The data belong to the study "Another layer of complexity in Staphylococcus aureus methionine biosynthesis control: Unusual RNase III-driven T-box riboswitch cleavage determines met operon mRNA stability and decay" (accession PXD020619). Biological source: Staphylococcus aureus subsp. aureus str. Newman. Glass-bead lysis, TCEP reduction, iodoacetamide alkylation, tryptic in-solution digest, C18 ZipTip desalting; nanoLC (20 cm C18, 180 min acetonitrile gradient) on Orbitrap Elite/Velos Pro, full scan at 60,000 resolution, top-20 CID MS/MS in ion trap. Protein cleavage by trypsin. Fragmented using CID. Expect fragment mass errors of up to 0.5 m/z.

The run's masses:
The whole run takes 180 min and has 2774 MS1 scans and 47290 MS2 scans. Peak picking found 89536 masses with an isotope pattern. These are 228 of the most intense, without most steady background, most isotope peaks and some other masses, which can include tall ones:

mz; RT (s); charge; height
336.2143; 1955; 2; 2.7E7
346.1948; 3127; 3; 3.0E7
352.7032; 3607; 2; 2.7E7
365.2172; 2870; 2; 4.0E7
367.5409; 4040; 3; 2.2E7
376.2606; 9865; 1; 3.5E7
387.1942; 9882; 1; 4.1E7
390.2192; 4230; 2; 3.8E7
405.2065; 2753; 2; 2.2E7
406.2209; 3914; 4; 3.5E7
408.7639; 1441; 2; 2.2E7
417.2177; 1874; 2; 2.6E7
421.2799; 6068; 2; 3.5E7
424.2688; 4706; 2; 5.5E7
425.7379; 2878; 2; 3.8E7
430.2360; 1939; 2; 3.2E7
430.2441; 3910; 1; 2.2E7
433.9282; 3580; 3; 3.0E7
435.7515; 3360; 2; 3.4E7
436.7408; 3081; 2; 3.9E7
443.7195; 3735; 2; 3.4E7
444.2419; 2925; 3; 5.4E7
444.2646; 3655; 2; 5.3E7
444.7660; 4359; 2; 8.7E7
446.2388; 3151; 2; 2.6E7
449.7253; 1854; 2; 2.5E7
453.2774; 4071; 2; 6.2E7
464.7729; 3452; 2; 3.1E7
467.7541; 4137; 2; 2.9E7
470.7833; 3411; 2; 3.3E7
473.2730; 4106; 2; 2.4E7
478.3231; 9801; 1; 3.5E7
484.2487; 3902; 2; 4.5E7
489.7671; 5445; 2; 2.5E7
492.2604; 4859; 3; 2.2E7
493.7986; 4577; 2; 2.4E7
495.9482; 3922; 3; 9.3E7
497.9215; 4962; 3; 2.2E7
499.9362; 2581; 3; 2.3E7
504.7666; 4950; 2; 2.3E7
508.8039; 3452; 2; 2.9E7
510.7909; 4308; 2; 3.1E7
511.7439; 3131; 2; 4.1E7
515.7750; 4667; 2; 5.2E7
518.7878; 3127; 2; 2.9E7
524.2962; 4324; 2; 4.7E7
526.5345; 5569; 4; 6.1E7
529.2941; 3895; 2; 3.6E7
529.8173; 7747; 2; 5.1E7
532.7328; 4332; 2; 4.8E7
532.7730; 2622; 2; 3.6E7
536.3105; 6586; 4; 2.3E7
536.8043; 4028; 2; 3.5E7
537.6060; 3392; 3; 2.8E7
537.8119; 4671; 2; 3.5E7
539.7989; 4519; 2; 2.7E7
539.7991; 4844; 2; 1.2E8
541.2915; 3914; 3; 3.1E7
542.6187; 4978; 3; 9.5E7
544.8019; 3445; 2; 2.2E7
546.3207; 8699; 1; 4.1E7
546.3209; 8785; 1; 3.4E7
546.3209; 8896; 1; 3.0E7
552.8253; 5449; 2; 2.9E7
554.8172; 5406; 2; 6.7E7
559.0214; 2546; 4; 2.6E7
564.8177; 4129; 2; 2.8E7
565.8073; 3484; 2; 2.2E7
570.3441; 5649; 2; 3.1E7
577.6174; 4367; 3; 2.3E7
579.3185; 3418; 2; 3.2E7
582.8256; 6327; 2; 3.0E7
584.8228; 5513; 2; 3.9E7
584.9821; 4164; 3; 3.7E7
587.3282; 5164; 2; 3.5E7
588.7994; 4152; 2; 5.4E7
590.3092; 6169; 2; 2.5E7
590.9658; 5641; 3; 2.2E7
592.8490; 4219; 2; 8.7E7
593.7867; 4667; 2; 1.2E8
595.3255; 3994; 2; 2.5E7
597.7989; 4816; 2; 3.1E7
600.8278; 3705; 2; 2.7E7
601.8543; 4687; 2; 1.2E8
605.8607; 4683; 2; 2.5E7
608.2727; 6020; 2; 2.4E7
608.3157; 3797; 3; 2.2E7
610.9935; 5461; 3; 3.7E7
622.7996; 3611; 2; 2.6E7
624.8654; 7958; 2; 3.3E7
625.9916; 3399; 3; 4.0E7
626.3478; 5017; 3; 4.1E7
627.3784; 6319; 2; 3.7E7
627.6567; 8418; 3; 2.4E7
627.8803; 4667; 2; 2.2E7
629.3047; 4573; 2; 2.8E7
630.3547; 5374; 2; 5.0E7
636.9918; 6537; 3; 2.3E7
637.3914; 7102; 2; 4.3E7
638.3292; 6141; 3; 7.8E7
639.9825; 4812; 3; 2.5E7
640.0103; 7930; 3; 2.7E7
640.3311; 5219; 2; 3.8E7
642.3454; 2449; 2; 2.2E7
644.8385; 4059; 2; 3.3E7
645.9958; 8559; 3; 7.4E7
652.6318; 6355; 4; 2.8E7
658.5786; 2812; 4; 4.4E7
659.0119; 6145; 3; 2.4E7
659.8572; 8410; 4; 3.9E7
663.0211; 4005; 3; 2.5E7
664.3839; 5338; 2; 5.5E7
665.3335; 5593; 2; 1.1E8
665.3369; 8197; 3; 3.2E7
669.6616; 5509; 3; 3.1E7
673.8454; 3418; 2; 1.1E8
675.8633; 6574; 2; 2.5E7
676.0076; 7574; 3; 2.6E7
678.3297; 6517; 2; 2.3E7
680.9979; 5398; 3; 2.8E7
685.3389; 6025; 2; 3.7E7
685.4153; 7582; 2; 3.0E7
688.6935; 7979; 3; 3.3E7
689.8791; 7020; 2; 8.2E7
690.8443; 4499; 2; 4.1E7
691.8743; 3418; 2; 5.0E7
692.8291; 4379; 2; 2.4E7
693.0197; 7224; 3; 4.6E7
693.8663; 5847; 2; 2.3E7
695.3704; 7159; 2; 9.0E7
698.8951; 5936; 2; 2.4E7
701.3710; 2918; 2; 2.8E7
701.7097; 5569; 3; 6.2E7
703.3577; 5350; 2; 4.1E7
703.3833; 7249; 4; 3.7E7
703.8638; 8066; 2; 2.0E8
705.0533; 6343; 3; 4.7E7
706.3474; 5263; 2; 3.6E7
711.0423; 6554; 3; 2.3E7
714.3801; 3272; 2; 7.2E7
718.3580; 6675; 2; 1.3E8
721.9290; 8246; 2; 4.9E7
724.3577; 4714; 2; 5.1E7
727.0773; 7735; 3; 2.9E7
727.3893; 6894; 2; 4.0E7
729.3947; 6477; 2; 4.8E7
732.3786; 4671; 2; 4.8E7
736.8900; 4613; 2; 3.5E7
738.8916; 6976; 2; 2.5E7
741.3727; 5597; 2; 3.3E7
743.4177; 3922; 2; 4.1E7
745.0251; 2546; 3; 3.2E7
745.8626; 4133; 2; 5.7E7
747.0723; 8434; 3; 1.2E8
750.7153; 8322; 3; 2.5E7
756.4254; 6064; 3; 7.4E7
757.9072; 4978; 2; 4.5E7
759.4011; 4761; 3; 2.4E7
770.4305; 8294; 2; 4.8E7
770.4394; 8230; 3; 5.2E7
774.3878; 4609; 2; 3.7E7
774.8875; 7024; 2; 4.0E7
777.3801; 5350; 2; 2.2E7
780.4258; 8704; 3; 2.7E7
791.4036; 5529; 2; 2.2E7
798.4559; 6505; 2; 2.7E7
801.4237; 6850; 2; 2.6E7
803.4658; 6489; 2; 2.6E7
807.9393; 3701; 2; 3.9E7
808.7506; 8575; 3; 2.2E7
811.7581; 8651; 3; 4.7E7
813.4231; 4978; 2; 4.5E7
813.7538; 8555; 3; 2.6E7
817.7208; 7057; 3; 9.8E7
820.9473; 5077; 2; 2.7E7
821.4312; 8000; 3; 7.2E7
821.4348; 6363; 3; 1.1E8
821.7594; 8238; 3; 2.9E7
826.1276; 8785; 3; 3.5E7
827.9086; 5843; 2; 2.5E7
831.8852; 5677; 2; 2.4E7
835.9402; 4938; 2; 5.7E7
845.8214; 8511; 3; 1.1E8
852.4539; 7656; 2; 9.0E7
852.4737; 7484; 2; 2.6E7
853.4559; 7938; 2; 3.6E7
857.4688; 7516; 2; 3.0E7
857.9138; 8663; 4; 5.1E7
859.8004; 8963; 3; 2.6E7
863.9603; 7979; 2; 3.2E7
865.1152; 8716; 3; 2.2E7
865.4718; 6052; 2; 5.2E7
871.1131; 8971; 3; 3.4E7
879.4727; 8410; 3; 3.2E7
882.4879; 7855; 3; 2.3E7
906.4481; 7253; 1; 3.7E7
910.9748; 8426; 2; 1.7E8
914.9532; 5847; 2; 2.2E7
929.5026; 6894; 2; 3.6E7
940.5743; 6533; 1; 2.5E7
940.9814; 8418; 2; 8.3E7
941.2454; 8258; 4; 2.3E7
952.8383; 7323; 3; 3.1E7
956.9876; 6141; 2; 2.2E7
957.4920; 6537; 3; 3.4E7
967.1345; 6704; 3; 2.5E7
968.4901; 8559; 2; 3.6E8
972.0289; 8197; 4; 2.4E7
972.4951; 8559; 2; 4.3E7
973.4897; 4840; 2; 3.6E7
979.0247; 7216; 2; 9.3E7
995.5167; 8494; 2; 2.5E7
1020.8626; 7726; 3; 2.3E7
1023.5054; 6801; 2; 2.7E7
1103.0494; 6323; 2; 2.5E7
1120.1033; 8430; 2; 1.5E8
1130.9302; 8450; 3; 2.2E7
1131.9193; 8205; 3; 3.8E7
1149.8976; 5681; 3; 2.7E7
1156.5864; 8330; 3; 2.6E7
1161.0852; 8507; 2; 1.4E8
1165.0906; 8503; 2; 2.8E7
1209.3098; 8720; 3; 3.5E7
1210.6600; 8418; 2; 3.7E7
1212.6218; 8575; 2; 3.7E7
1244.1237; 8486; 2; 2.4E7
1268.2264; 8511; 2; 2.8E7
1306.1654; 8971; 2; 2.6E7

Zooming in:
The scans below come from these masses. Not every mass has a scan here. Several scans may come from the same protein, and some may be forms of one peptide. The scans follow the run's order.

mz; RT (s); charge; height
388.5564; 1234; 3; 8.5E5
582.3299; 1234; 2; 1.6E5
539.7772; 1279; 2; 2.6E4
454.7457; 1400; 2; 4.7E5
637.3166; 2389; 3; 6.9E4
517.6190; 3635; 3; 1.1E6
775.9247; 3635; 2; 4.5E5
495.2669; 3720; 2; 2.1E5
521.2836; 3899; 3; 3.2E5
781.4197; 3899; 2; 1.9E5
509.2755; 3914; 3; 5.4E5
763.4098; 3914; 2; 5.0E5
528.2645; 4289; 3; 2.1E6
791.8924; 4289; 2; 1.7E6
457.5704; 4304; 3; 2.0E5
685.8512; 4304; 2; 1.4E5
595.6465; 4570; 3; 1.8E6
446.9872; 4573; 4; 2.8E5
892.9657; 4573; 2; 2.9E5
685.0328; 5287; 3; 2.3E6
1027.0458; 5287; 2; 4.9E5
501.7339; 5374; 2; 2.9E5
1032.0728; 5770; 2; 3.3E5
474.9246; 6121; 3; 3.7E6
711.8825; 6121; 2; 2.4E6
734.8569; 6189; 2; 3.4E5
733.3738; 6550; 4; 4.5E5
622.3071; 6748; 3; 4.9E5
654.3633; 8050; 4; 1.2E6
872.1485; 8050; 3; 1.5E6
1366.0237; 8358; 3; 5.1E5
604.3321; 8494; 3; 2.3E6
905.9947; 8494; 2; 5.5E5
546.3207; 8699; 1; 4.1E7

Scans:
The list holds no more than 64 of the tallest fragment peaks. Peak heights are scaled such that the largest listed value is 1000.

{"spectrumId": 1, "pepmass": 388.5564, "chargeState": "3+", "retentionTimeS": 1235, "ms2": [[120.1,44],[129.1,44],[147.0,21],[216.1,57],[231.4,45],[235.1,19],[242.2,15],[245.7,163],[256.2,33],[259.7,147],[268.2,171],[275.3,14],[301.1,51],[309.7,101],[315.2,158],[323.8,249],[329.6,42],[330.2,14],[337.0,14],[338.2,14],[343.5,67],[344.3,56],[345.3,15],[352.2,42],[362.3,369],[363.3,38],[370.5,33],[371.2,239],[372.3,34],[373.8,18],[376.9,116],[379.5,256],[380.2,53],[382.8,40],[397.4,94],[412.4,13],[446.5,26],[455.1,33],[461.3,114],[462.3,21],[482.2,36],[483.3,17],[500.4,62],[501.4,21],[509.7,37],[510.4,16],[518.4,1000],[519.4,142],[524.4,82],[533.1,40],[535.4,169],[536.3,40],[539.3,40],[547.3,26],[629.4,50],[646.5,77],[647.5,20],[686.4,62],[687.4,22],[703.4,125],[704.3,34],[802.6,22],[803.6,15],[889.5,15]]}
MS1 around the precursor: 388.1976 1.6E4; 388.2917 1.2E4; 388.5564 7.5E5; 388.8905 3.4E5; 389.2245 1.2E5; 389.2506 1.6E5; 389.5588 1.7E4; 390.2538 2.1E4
Peak assignments: 120.1: immonium F, 256.2: b2, 259.7: y5++ or b4++, 275.3: y2, 323.8: y6++ or b5++, 344.3: y3-H2O, 352.2: b6++, 362.3: y3, 363.3: y3 iso1, 371.2: b3, 372.3: b3 iso1, 397.4: y7++, 461.3: y4, 462.3: y4 iso1, 518.4: y5, 519.4: y5 iso1, 533.1: y9++, 686.4: b6-NH3, 687.4: b6-NH3 iso1, 703.4: b6, 704.3: b6 iso1, 802.6: b7, 889.5: b8
Proposed sequence: VRDFQGVSKK (0.99)
From: Large ribosomal subunit protein uL5 (rplE, A6QJ80)

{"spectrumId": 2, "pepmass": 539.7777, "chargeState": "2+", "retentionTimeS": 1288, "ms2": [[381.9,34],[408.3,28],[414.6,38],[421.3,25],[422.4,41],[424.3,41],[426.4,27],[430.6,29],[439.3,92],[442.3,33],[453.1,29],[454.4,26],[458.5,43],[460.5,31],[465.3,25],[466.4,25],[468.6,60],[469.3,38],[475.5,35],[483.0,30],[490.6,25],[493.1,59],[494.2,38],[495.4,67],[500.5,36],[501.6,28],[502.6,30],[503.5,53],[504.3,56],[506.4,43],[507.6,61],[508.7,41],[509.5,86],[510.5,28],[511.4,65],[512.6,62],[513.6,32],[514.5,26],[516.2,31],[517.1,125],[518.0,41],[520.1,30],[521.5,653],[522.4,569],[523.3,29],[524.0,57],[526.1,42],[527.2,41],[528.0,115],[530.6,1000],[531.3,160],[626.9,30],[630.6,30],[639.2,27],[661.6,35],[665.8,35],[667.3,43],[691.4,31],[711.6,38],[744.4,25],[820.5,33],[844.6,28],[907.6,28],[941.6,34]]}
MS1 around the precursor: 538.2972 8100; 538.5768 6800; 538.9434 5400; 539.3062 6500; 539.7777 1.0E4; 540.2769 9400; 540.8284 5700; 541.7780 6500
Peak assignments: no ion series assigned
Proposed sequence: no reliable match

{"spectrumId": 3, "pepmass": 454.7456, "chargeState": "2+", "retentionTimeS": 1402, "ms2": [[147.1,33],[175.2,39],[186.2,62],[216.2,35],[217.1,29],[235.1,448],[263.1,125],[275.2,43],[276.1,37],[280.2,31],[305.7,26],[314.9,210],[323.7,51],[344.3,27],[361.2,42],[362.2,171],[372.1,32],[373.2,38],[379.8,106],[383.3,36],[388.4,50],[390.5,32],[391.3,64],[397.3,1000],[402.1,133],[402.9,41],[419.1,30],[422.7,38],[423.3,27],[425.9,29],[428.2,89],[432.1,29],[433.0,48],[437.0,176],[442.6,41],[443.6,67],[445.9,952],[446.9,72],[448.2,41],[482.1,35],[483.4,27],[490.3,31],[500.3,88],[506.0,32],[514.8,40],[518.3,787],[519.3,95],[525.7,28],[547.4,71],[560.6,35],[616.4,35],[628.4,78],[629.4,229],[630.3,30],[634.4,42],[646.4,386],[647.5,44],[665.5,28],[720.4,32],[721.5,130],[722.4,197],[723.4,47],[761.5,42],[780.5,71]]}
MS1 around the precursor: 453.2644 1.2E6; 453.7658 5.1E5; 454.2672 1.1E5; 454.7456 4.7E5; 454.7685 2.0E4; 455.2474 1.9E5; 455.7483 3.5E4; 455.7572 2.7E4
Relative to scan 1, this peptide measures about 255.17 Da lighter. The peaks in common include scan 1's y2, y3, y5 and y7++. Moved by the same mass: scan 1's b6 to 448.2 (b4 here), b7 to 547.4 (b5 here), b8 to 634.4 (b6 here).
Peak assignments: 147.1: y1, 235.1: a2, 263.1: b2, 275.2: y2, 314.9: y6-H2O++, 344.3: y3-H2O, 362.2: y3, 373.2: b3-H2O, 391.3: b3, 397.3: y7++, 445.9: prec-H2O++, 448.2: b4, 500.3: y5-H2O, 518.3: y5, 519.3: y5 iso1, 547.4: b5, 616.4: b6-H2O, 628.4: y6-H2O, 629.4: y6-NH3, 630.3: y6-NH3 iso1, 634.4: b6, 646.4: y6, 647.5: y6 iso1
Proposed sequence: DFQGVSKK (0.99)
From: Large ribosomal subunit protein uL5 (rplE, A6QJ80)

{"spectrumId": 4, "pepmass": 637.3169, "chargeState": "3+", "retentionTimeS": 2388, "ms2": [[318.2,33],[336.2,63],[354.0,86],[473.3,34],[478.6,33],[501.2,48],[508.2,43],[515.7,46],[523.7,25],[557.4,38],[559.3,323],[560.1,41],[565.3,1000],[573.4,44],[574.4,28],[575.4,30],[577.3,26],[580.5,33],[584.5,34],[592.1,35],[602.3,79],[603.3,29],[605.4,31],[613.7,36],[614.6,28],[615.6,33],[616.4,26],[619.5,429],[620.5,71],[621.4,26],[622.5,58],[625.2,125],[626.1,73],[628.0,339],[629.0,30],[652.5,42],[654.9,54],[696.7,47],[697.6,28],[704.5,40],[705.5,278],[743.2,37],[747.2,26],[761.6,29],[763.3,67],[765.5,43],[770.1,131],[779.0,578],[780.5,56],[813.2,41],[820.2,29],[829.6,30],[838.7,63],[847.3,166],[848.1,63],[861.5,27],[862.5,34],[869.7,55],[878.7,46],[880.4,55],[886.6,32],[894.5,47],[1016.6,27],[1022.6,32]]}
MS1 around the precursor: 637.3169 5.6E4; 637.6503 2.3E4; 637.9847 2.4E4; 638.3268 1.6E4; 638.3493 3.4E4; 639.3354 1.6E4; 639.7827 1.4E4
Peak assignments: 336.2: b3-H2O, 354.0: b3, 501.2: b4, 565.3: y14+++ or b9++, 573.4: y10++, 602.3: b5, 603.3: b5 iso1, 652.5: y6, 654.9: y11++, 705.5: y12++, 770.1: y13-H2O++, 779.0: y13++, 780.5: y7, 847.3: y14++, 880.4: b7, 894.5: y8
Proposed sequence: SEHFTYDK(+8.01)NQQVNGVK(+8.01) (0.99)
From: Aerobic glycerol-3-phosphate dehydrogenase (glpD, Q99UH2)

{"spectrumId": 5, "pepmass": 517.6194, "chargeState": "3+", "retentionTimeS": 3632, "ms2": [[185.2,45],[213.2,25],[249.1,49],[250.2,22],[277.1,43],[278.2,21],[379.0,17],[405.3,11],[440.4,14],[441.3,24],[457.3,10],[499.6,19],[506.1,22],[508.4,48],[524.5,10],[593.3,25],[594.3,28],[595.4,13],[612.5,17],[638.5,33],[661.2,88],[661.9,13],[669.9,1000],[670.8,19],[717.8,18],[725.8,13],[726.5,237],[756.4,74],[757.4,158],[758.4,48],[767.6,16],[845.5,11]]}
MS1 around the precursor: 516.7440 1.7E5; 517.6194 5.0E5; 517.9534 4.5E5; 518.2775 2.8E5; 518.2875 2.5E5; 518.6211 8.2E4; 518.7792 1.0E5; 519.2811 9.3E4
Peak assignments: 185.2: a2, 213.2: b2, 638.5: y5, 661.2: y11-H2O++, 669.9: y11++, 726.5: y12++
Proposed sequence: VIDKLTNENYTIK (0.99)
From: Aerobic glycerol-3-phosphate dehydrogenase (glpD, Q99UH2)

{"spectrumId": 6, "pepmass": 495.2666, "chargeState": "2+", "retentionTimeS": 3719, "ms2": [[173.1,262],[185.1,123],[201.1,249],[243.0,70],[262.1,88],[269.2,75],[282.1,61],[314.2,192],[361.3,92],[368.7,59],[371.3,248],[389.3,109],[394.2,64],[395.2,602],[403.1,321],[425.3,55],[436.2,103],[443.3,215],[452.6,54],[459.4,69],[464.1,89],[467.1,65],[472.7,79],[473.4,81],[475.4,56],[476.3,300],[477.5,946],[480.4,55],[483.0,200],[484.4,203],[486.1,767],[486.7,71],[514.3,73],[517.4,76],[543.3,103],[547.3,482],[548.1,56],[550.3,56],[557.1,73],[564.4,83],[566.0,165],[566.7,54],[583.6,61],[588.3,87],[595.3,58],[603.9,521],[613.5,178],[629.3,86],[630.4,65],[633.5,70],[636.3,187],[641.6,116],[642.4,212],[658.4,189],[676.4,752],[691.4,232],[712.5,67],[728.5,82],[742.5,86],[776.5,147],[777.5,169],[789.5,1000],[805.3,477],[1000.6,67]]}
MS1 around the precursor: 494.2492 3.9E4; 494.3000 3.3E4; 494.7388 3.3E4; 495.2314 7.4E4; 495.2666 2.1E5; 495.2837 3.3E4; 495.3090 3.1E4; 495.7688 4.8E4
Peak assignments: 173.1: a2, 201.1: b2, 262.1: y2, 314.2: b3, 361.3: y3, 395.2: y7++, 425.3: b4-H2O, 443.3: b4, 476.3: y4, 486.1: prec-H2O++, 514.3: b5, 547.3: y5, 548.1: y5 iso1, 629.3: b6, 676.4: y6, 728.5: b7, 789.5: y7
Proposed sequence: SLLEADVSR (0.99)
From: Putative pre-16S rRNA nuclease (NWMN_1517, A6QHF7)

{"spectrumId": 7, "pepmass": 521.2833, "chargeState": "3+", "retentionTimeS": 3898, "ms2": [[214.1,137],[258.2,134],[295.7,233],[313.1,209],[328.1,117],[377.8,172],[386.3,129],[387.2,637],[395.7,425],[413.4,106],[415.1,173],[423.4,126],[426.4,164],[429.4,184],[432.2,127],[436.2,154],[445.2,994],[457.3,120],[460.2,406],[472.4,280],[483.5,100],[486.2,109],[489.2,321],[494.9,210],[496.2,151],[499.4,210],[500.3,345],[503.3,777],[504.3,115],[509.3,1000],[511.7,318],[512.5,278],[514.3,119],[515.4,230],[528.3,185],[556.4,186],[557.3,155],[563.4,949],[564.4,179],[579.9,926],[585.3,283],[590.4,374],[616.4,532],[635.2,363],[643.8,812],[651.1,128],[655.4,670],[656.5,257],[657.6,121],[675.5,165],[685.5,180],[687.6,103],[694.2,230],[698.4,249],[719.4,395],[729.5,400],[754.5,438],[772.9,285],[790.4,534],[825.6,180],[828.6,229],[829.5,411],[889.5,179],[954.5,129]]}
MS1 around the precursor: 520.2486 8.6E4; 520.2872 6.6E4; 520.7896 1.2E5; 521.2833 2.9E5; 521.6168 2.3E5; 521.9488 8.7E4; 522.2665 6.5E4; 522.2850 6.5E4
Peak assignments: 258.2: b2-H2O, 295.7: y5++, 377.8: b7-H2O++, 395.7: y7++, 413.4: b8-H2O++, 432.2: y3, 445.2: y8++, 489.2: y4, 494.9: y9++, 500.3: b4-NH3, 528.3: b10-H2O++, 556.4: b5-H2O, 579.9: y11++, 590.4: y5, 643.8: y12++, 655.4: b6-H2O, 656.5: b6-H2O iso1, 685.5: b13-H2O++, 719.4: y6, 790.4: y7, 889.5: y8, 954.5: b9-H2O
Proposed sequence: QFQIGVVAETGKER (0.99)
From: Aerobic glycerol-3-phosphate dehydrogenase (glpD, Q99UH2)

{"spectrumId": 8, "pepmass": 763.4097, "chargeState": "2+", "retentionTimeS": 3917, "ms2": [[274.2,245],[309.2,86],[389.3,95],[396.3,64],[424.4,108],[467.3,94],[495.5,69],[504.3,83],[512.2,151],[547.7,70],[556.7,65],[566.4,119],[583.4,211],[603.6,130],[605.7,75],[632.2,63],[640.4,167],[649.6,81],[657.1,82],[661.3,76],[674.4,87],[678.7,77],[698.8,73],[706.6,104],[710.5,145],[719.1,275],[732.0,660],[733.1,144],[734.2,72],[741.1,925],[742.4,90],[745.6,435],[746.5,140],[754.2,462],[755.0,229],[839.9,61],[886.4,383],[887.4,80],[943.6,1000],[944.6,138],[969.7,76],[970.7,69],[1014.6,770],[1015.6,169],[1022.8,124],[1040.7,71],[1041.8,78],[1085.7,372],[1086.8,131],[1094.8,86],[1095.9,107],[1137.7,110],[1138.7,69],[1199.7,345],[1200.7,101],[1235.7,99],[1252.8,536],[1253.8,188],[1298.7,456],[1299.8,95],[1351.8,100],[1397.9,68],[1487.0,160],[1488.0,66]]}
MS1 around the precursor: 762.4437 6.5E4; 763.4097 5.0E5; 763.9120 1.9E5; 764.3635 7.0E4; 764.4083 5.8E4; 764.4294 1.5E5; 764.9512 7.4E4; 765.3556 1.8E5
Peak assignments: 274.2: y2, 309.2: b3-H2O, 389.3: y3, 424.4: b4-NH3, 495.5: b5-NH3, 504.3: y4, 566.4: b6-NH3, 583.4: b6, 603.6: y5, 640.4: b7, 754.2: prec-H2O++, 886.4: y7, 887.4: y7 iso1, 943.6: y8, 944.6: y8 iso1, 1014.6: y9, 1015.6: y9 iso1, 1022.8: b10, 1085.7: y10, 1086.8: y10 iso1, 1137.7: b11, 1138.7: b11 iso1, 1199.7: y11, 1200.7: y11 iso1, 1235.7: b12-NH3, 1252.8: b12, 1253.8: b12 iso1, 1298.7: y12, 1299.8: y12 iso1, 1351.8: b13, 1397.9: y13
Proposed sequence: KVVNAAGPWVDDVR (0.99)
From: Aerobic glycerol-3-phosphate dehydrogenase (glpD, Q99UH2)

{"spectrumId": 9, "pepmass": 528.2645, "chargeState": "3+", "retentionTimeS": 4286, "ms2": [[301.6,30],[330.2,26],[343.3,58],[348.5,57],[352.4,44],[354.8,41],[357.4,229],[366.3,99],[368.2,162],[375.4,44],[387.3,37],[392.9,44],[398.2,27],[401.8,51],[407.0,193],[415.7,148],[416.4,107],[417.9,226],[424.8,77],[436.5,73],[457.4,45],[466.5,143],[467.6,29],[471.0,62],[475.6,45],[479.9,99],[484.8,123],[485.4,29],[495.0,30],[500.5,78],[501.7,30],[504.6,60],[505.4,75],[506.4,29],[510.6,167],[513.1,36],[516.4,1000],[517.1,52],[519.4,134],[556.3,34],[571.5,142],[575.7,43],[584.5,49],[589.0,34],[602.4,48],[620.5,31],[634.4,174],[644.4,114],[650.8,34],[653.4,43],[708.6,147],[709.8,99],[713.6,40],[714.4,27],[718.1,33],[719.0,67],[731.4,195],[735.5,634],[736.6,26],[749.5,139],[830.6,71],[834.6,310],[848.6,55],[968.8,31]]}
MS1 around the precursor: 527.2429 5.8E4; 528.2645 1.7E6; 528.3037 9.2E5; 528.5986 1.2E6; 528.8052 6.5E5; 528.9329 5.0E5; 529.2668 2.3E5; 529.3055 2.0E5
Peak assignments: 366.3: b6-H2O++, 368.2: y6++, 375.4: b6++, 387.3: b3-H2O, 417.9: y7++, 424.8: b7++, 466.5: b8-H2O++, 505.4: y4, 506.4: y4 iso1, 519.4: b4, 602.4: b5-H2O, 620.5: b5, 634.4: y5, 644.4: b11-H2O++, 653.4: b11++, 731.4: b6-H2O, 735.5: y6, 736.6: y6 iso1, 749.5: b6, 830.6: b7-H2O, 834.6: y7, 848.6: b7
Proposed sequence: EKFNTEVTENLMK (0.99)
From: Large ribosomal subunit protein uL5 (rplE, A6QJ80)

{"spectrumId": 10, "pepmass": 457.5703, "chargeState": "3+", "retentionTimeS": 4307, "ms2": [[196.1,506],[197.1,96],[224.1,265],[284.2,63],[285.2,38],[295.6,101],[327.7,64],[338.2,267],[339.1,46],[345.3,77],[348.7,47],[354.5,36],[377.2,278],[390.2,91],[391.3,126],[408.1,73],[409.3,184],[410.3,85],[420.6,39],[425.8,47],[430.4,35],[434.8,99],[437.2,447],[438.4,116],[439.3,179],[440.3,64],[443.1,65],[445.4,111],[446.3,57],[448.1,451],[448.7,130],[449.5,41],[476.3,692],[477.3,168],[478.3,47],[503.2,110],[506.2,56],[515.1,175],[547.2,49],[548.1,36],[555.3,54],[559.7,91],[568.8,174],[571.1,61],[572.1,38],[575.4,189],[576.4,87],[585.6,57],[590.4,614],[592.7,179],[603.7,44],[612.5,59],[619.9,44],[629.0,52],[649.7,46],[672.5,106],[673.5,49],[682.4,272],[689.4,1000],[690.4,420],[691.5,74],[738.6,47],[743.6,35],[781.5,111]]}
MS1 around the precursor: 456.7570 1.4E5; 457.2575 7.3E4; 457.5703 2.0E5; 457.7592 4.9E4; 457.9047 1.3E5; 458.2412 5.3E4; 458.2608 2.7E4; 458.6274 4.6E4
Peak assignments: 196.1: y3++, 390.2: y3, 391.3: b7++, 434.8: b8++, 503.2: y4, 555.3: b10++, 568.8: y10++, 590.4: y5, 682.4: b6, 689.4: y6, 690.4: y6 iso1, 781.5: b7
Proposed sequence: SFKDGFVSIQDK (0.99)
From: 16S rRNA (cytosine(967)-C(5))-methyltransferase (NWMN_1127, A0A0H3KCD6)

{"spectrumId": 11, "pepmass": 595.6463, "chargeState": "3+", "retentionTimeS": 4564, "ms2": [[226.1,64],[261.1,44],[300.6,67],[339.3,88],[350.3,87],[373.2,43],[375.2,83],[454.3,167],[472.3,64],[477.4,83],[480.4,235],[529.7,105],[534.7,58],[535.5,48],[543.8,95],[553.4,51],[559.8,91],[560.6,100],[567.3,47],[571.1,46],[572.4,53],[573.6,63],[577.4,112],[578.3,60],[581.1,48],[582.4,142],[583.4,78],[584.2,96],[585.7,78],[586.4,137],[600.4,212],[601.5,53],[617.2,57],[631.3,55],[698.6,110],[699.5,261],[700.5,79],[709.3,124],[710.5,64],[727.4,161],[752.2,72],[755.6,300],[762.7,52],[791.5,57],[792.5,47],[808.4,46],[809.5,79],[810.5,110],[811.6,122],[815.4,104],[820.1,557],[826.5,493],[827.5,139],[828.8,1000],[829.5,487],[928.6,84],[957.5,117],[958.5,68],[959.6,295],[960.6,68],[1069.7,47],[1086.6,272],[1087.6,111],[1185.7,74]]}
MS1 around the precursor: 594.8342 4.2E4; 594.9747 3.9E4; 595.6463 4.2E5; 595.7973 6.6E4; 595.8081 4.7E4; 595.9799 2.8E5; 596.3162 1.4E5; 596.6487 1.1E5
Peak assignments: 350.3: y6++, 373.2: b3-NH3, 375.2: y3, 480.4: y8++, 529.7: y9++, 543.8: b9++, 553.4: b4, 573.6: y10++, 582.4: y5-H2O, 600.4: y5, 601.5: y5 iso1, 617.2: y11++, 698.6: y12++, 699.5: y6, 700.5: y6 iso1, 727.4: b6, 755.6: y13++, 762.7: b13++, 808.4: b7-H2O, 810.5: y7-H2O, 820.1: b14++, 826.5: b7, 827.5: b7 iso1, 828.8: y14++, 957.5: b8, 958.5: b8 iso1, 959.6: y8, 960.6: y8 iso1, 1086.6: b9, 1087.6: b9 iso1, 1185.7: b10
Proposed sequence: KFNYSSVMEVPKIDK (0.99)
From: Large ribosomal subunit protein uL5 (rplE, A6QJ80)

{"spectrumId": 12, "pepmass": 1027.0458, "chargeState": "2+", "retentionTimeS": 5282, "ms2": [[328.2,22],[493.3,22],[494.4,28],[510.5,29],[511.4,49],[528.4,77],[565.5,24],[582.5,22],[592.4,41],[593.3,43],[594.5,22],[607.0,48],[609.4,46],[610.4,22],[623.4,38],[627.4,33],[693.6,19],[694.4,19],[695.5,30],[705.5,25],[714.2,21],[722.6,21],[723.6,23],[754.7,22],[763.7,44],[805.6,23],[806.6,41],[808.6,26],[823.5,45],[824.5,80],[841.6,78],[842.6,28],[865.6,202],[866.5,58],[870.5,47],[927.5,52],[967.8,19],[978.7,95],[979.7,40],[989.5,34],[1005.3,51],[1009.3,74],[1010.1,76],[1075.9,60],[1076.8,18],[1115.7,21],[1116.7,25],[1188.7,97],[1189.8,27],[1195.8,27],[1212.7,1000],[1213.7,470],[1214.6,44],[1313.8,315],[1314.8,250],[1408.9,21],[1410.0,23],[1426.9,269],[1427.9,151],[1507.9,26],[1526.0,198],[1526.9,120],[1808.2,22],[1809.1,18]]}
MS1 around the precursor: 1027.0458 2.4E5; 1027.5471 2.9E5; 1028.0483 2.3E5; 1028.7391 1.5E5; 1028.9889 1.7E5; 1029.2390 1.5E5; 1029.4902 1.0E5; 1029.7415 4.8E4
Peak assignments: 510.5: b5-H2O, 511.4: b5-NH3, 528.4: b5, 607.0: y11++, 609.4: b6-H2O, 623.4: y5, 627.4: b6, 694.4: y6, 714.2: y13++, 722.6: b7-H2O, 723.6: b7-NH3, 763.7: y14++, 808.6: y7, 823.5: b8-H2O, 824.5: b8-NH3, 841.6: b8, 842.6: b8 iso1, 865.6: y8, 866.5: y8 iso1, 978.7: y9, 979.7: y9 iso1, 1075.9: b10, 1076.8: b10 iso1, 1115.7: y10, 1188.7: b11, 1189.8: b11 iso1, 1195.8: y11-NH3, 1212.7: y11, 1213.7: y11 iso1, 1313.8: y12, 1314.8: y12 iso1, 1408.9: y13-H2O, 1426.9: y13, 1427.9: y13 iso1, 1507.9: y14-H2O, 1526.0: y14, 1526.9: y14 iso1, 1808.2: b17, 1809.1: b17 iso1
Proposed sequence: SLNNVVLTPHIGNATFEAR (0.99)
From: Putative 2-hydroxyacid dehydrogenase SAV2305 (SAV2305, Q99RW8)

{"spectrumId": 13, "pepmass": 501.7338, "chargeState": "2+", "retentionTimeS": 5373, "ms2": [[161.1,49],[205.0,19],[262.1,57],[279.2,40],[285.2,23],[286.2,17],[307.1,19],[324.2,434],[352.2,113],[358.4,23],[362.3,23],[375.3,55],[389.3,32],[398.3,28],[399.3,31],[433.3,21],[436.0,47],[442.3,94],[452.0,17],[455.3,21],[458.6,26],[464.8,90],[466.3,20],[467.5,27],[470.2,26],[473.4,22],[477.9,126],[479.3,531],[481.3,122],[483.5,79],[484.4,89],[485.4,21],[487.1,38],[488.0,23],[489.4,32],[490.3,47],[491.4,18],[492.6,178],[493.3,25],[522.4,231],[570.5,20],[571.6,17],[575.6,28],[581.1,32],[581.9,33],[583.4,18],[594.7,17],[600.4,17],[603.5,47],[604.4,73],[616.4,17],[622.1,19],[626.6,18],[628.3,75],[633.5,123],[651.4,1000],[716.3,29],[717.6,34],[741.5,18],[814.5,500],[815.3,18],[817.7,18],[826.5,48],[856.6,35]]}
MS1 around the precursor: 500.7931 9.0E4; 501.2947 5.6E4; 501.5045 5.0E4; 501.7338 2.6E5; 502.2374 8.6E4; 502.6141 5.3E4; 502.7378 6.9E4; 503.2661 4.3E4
Peak assignments: 161.1: a1, 324.2: a2, 352.2: b2, 375.3: y3, 481.3: b3, 492.6: prec-H2O++, 522.4: y4, 628.3: b4, 633.5: y5-H2O, 651.4: y5, 814.5: y6, 856.6: b6
Proposed sequence: (+57.02)-MYEFLDK (0.75); another sequence or form (0.25)
From: Large ribosomal subunit protein uL5 (rplE, A6QJ80), if the peptide is right

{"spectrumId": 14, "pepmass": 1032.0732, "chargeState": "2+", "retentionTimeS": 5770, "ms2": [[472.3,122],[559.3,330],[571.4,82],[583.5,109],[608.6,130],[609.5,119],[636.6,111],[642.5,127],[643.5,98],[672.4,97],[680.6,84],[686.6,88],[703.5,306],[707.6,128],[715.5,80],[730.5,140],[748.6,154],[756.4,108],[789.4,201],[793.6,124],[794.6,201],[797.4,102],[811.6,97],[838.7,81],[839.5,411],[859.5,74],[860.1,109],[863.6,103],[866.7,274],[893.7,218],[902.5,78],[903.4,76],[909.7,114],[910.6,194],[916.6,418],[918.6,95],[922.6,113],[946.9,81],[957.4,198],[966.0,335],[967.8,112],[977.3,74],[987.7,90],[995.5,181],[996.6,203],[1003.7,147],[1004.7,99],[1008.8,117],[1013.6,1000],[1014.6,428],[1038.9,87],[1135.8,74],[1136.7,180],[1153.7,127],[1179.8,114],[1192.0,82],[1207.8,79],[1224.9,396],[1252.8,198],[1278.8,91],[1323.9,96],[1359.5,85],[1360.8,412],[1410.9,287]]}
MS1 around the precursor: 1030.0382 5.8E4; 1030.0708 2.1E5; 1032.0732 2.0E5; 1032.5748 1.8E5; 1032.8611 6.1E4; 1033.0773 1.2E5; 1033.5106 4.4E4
Peak assignments: 636.6: b7-NH3, 703.5: y6, 793.6: b9-H2O or b16++, 794.6: b9-NH3, 811.6: b9, 839.5: y7, 893.7: b10-NH3, 910.6: b10, 916.6: b18++, 966.0: b19++, 1038.9: b11, 1135.8: y10-H2O, 1153.7: y10, 1207.8: b13-NH3, 1224.9: b13, 1252.8: y11, 1323.9: y12, 1360.8: b14, 1410.9: y13
Proposed sequence: IVANAAISAVQGEK(+8.01)PQFVVN (0.99)
From: Putative 2-hydroxyacid dehydrogenase SAV2305 (SAV2305, Q99RW8)

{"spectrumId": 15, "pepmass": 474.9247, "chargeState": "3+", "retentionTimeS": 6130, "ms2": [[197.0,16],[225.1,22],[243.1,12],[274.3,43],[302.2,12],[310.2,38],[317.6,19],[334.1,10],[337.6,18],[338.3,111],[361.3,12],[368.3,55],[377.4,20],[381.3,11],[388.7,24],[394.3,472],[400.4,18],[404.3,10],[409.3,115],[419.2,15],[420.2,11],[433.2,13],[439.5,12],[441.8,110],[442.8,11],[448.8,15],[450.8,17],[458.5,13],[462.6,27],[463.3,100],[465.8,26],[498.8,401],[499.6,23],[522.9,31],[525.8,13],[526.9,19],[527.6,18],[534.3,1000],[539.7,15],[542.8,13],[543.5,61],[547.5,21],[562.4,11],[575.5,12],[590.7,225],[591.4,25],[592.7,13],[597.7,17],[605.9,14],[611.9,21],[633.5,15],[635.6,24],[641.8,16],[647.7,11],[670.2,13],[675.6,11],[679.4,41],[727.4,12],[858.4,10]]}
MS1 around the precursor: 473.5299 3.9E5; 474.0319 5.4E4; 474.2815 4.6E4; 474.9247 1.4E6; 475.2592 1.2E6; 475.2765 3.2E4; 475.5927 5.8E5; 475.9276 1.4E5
Peak assignments: 225.1: b2-H2O, 274.3: y4++, 338.3: b3-H2O, 368.3: y6++, 394.3: y10+++, 409.3: b4-H2O, 441.8: y7++, 498.8: y8++, 534.3: y9++, 547.5: y4, 590.7: y10++
Proposed sequence: ELLANFGMPFRK (0.99)
From: Large ribosomal subunit protein uL5 (rplE, A6QJ80)

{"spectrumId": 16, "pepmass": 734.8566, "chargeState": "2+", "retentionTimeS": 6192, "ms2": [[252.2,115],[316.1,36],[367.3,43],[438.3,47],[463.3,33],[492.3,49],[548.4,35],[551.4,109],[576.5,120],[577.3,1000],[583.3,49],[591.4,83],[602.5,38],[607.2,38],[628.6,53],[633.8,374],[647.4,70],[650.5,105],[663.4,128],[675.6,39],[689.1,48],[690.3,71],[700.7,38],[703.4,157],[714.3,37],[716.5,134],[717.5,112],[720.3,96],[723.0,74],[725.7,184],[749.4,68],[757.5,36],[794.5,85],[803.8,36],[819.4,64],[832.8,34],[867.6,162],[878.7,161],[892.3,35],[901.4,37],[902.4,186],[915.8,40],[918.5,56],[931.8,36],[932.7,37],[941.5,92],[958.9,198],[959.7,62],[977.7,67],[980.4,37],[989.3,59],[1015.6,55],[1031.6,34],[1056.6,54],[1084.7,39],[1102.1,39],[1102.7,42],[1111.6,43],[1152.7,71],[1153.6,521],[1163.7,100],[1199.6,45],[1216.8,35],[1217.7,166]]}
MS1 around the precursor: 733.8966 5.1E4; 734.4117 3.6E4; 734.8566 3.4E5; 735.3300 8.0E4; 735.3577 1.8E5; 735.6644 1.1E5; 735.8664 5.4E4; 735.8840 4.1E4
Peak assignments: 252.2: y2, 316.1: b3, 367.3: y3, 438.3: y4, 551.4: y5, 577.3: y10++, 633.8: y11++, 663.4: y6-NH3, 725.7: prec-H2O++, 794.5: y7, 901.4: b8-NH3, 918.5: b8, 941.5: y8, 1031.6: b9, 1056.6: y9, 1102.7: b10, 1153.6: y10, 1199.6: b11-H2O, 1217.7: b11
Proposed sequence: SDLPDFNEIADPK(+8.01) (0.99)
From: 16S rRNA (cytosine(967)-C(5))-methyltransferase (NWMN_1127, A0A0H3KCD6)

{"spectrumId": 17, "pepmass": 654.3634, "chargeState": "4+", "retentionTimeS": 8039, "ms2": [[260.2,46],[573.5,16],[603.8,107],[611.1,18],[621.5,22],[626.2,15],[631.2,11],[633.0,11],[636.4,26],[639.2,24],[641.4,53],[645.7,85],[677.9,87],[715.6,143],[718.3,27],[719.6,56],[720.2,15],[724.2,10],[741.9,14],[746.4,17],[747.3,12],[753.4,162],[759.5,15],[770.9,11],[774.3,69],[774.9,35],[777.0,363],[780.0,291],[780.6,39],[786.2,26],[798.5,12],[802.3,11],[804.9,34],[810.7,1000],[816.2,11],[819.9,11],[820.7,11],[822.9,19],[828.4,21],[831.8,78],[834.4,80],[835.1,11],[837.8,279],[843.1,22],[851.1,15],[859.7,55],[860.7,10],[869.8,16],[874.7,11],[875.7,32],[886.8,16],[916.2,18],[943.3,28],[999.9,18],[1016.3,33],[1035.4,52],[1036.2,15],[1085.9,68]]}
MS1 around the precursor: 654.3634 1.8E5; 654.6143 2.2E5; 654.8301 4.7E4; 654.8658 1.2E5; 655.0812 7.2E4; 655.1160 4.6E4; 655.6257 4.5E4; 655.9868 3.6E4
Peak assignments: 677.9: y19+++, 715.6: y20+++, 753.4: y21+++, 777.0: y22+++, 780.0: b23-H2O+++, 810.7: y23+++, 834.4: y24+++, 1016.3: y19++, 1085.9: b11
Proposed sequence: NATALISLLSTNVDKDVIDAGKDLK (0.99)
From: Putative 2-hydroxyacid dehydrogenase SAV2305 (SAV2305, Q99RW8)

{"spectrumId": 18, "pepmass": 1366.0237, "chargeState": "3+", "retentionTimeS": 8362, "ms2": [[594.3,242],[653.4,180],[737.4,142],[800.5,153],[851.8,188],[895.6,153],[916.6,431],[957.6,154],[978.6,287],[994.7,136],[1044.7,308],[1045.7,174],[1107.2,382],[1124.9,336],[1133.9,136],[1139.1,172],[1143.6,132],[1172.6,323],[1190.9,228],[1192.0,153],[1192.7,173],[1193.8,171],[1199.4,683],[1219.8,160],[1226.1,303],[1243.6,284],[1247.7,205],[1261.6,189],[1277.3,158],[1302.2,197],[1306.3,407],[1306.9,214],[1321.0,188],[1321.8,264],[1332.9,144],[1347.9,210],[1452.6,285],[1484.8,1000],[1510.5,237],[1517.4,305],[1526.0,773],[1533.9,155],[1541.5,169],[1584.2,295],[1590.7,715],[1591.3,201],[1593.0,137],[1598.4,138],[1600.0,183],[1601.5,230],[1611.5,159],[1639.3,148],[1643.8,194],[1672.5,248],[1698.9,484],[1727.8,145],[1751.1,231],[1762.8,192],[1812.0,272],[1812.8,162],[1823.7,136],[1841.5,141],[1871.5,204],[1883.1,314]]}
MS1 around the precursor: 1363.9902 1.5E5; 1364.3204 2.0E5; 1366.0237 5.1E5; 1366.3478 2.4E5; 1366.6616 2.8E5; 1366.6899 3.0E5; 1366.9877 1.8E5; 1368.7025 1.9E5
Peak assignments: 916.6: y8, 978.6: b18++, 1044.7: b10, 1045.7: y9, 1107.2: b21++, 1133.9: b22-H2O++, 1192.7: y10, 1199.4: b23++, 1306.3: y23++ or b25++, 1321.8: y11, 1452.6: b27++, 1484.8: y12, 1526.0: b28++, 1590.7: b29++, 1600.0: b15, 1639.3: b30++, 1698.9: y14, 1812.0: y15, 1812.8: y15 iso1, 1883.1: y16
Proposed sequence: GPIVHEQALVQALKDNEIEGAALDVYEFEPDITDDLK isolated at M+1 (0.90)
From: Putative 2-hydroxyacid dehydrogenase SAV2305 (SAV2305, Q99RW8)

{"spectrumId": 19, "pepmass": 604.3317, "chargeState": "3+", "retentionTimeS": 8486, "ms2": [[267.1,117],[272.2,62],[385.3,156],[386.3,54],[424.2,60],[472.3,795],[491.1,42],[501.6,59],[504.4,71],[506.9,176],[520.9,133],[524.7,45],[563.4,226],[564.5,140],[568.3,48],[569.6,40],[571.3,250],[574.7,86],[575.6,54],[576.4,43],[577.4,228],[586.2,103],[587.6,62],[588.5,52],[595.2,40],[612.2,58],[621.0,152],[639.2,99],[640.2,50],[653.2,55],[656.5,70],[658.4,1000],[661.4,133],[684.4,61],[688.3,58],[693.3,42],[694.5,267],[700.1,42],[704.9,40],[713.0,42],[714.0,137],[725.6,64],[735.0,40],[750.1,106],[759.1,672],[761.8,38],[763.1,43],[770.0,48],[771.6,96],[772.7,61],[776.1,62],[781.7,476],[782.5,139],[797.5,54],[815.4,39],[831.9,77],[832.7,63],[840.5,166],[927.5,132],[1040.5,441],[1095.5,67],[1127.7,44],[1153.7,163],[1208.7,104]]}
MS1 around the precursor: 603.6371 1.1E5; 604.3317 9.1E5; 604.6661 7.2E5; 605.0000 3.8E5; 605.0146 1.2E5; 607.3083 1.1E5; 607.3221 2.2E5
Peak assignments: 267.1: a2, 272.2: y2, 385.3: y3, 424.2: b3, 472.3: y4, 506.9: y9++, 520.9: b8++, 571.3: y5 or b4, 577.4: b9++, 621.0: b10++ or y11++, 658.4: y6, 661.4: b11-H2O++, 684.4: b5, 694.5: y12++, 704.9: b12-H2O++, 714.0: b12++, 750.1: y13-H2O++, 759.1: y13++, 771.6: y7, 772.7: y7 iso1, 840.5: y14++, 927.5: b7, 1040.5: b8, 1127.7: y10, 1153.7: b9
Proposed sequence: MYEFLDKLISVSLPR (0.99)
From: Large ribosomal subunit protein uL5 (rplE, A6QJ80)

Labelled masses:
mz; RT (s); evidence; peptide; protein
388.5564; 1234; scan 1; VRDFQGVSKK; rplE
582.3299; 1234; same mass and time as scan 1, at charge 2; VRDFQGVSKK; rplE
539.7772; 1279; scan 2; unlabelled; -
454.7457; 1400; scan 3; DFQGVSKK; rplE
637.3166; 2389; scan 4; SEHFTYDK(+8.01)NQQVNGVK(+8.01); glpD
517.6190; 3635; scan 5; VIDKLTNENYTIK; glpD
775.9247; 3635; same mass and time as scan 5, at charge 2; VIDKLTNENYTIK; glpD
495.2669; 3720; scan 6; SLLEADVSR; NWMN_1517
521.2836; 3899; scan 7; QFQIGVVAETGKER; glpD
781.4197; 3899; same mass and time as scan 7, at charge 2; QFQIGVVAETGKER; glpD
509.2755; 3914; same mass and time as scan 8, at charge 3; KVVNAAGPWVDDVR; glpD
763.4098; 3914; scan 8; KVVNAAGPWVDDVR; glpD
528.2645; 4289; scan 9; EKFNTEVTENLMK; rplE
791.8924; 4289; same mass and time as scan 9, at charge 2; EKFNTEVTENLMK; rplE
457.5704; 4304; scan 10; SFKDGFVSIQDK; 16S rRNA (cytosine(967)-C(5))-methyltransferase (A0A0H3KCD6)
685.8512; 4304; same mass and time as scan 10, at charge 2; SFKDGFVSIQDK; 16S rRNA (cytosine(967)-C(5))-methyltransferase (A0A0H3KCD6)
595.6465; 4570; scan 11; KFNYSSVMEVPKIDK; rplE
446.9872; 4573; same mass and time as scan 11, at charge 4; KFNYSSVMEVPKIDK; rplE
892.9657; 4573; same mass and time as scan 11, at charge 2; KFNYSSVMEVPKIDK; rplE
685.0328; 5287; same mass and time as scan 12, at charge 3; SLNNVVLTPHIGNATFEAR; SAV2305
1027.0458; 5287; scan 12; SLNNVVLTPHIGNATFEAR; SAV2305
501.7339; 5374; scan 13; (+57.02)-MYEFLDK (uncertain); rplE, if the peptide is right
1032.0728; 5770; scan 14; IVANAAISAVQGEK(+8.01)PQFVVN; SAV2305
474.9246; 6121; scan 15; ELLANFGMPFRK; rplE
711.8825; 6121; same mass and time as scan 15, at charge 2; ELLANFGMPFRK; rplE
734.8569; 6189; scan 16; SDLPDFNEIADPK(+8.01); 16S rRNA (cytosine(967)-C(5))-methyltransferase (A0A0H3KCD6)
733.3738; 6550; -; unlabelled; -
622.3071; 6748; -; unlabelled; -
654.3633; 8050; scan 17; NATALISLLSTNVDKDVIDAGKDLK; SAV2305
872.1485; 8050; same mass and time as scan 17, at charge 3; NATALISLLSTNVDKDVIDAGKDLK; SAV2305
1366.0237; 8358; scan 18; GPIVHEQALVQALKDNEIEGAALDVYEFEPDITDDLK isolated at M+1; SAV2305
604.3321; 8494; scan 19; MYEFLDKLISVSLPR; rplE
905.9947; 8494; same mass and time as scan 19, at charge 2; MYEFLDKLISVSLPR; rplE
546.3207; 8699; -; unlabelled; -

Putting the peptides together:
- Scans 1, 3, 9, 11, 15 and 19: 6 peptides of Large ribosomal subunit protein uL5 (rplE, A6QJ80). These scans cover residues 6-33, 96-120 and 168-179 of its 179 residues. Scan 13 may belong here too.
- Scans 4, 5, 7 and 8: 4 peptides of Aerobic glycerol-3-phosphate dehydrogenase (glpD, Q99UH2). These scans cover residues 74-87, 194-222 and 225-238 of its 557 residues.
- Scans 10 and 16: 2 peptides of 16S rRNA (cytosine(967)-C(5))-methyltransferase (NWMN_1127, A0A0H3KCD6). These scans cover residues 126-138 and 224-235 of its 435 residues.
- Scans 12, 14, 17 and 18: 4 peptides of Putative 2-hydroxyacid dehydrogenase SAV2305 (SAV2305, Q99RW8). These scans cover residues 44-68, 237-292 and 298-317 of its 317 residues.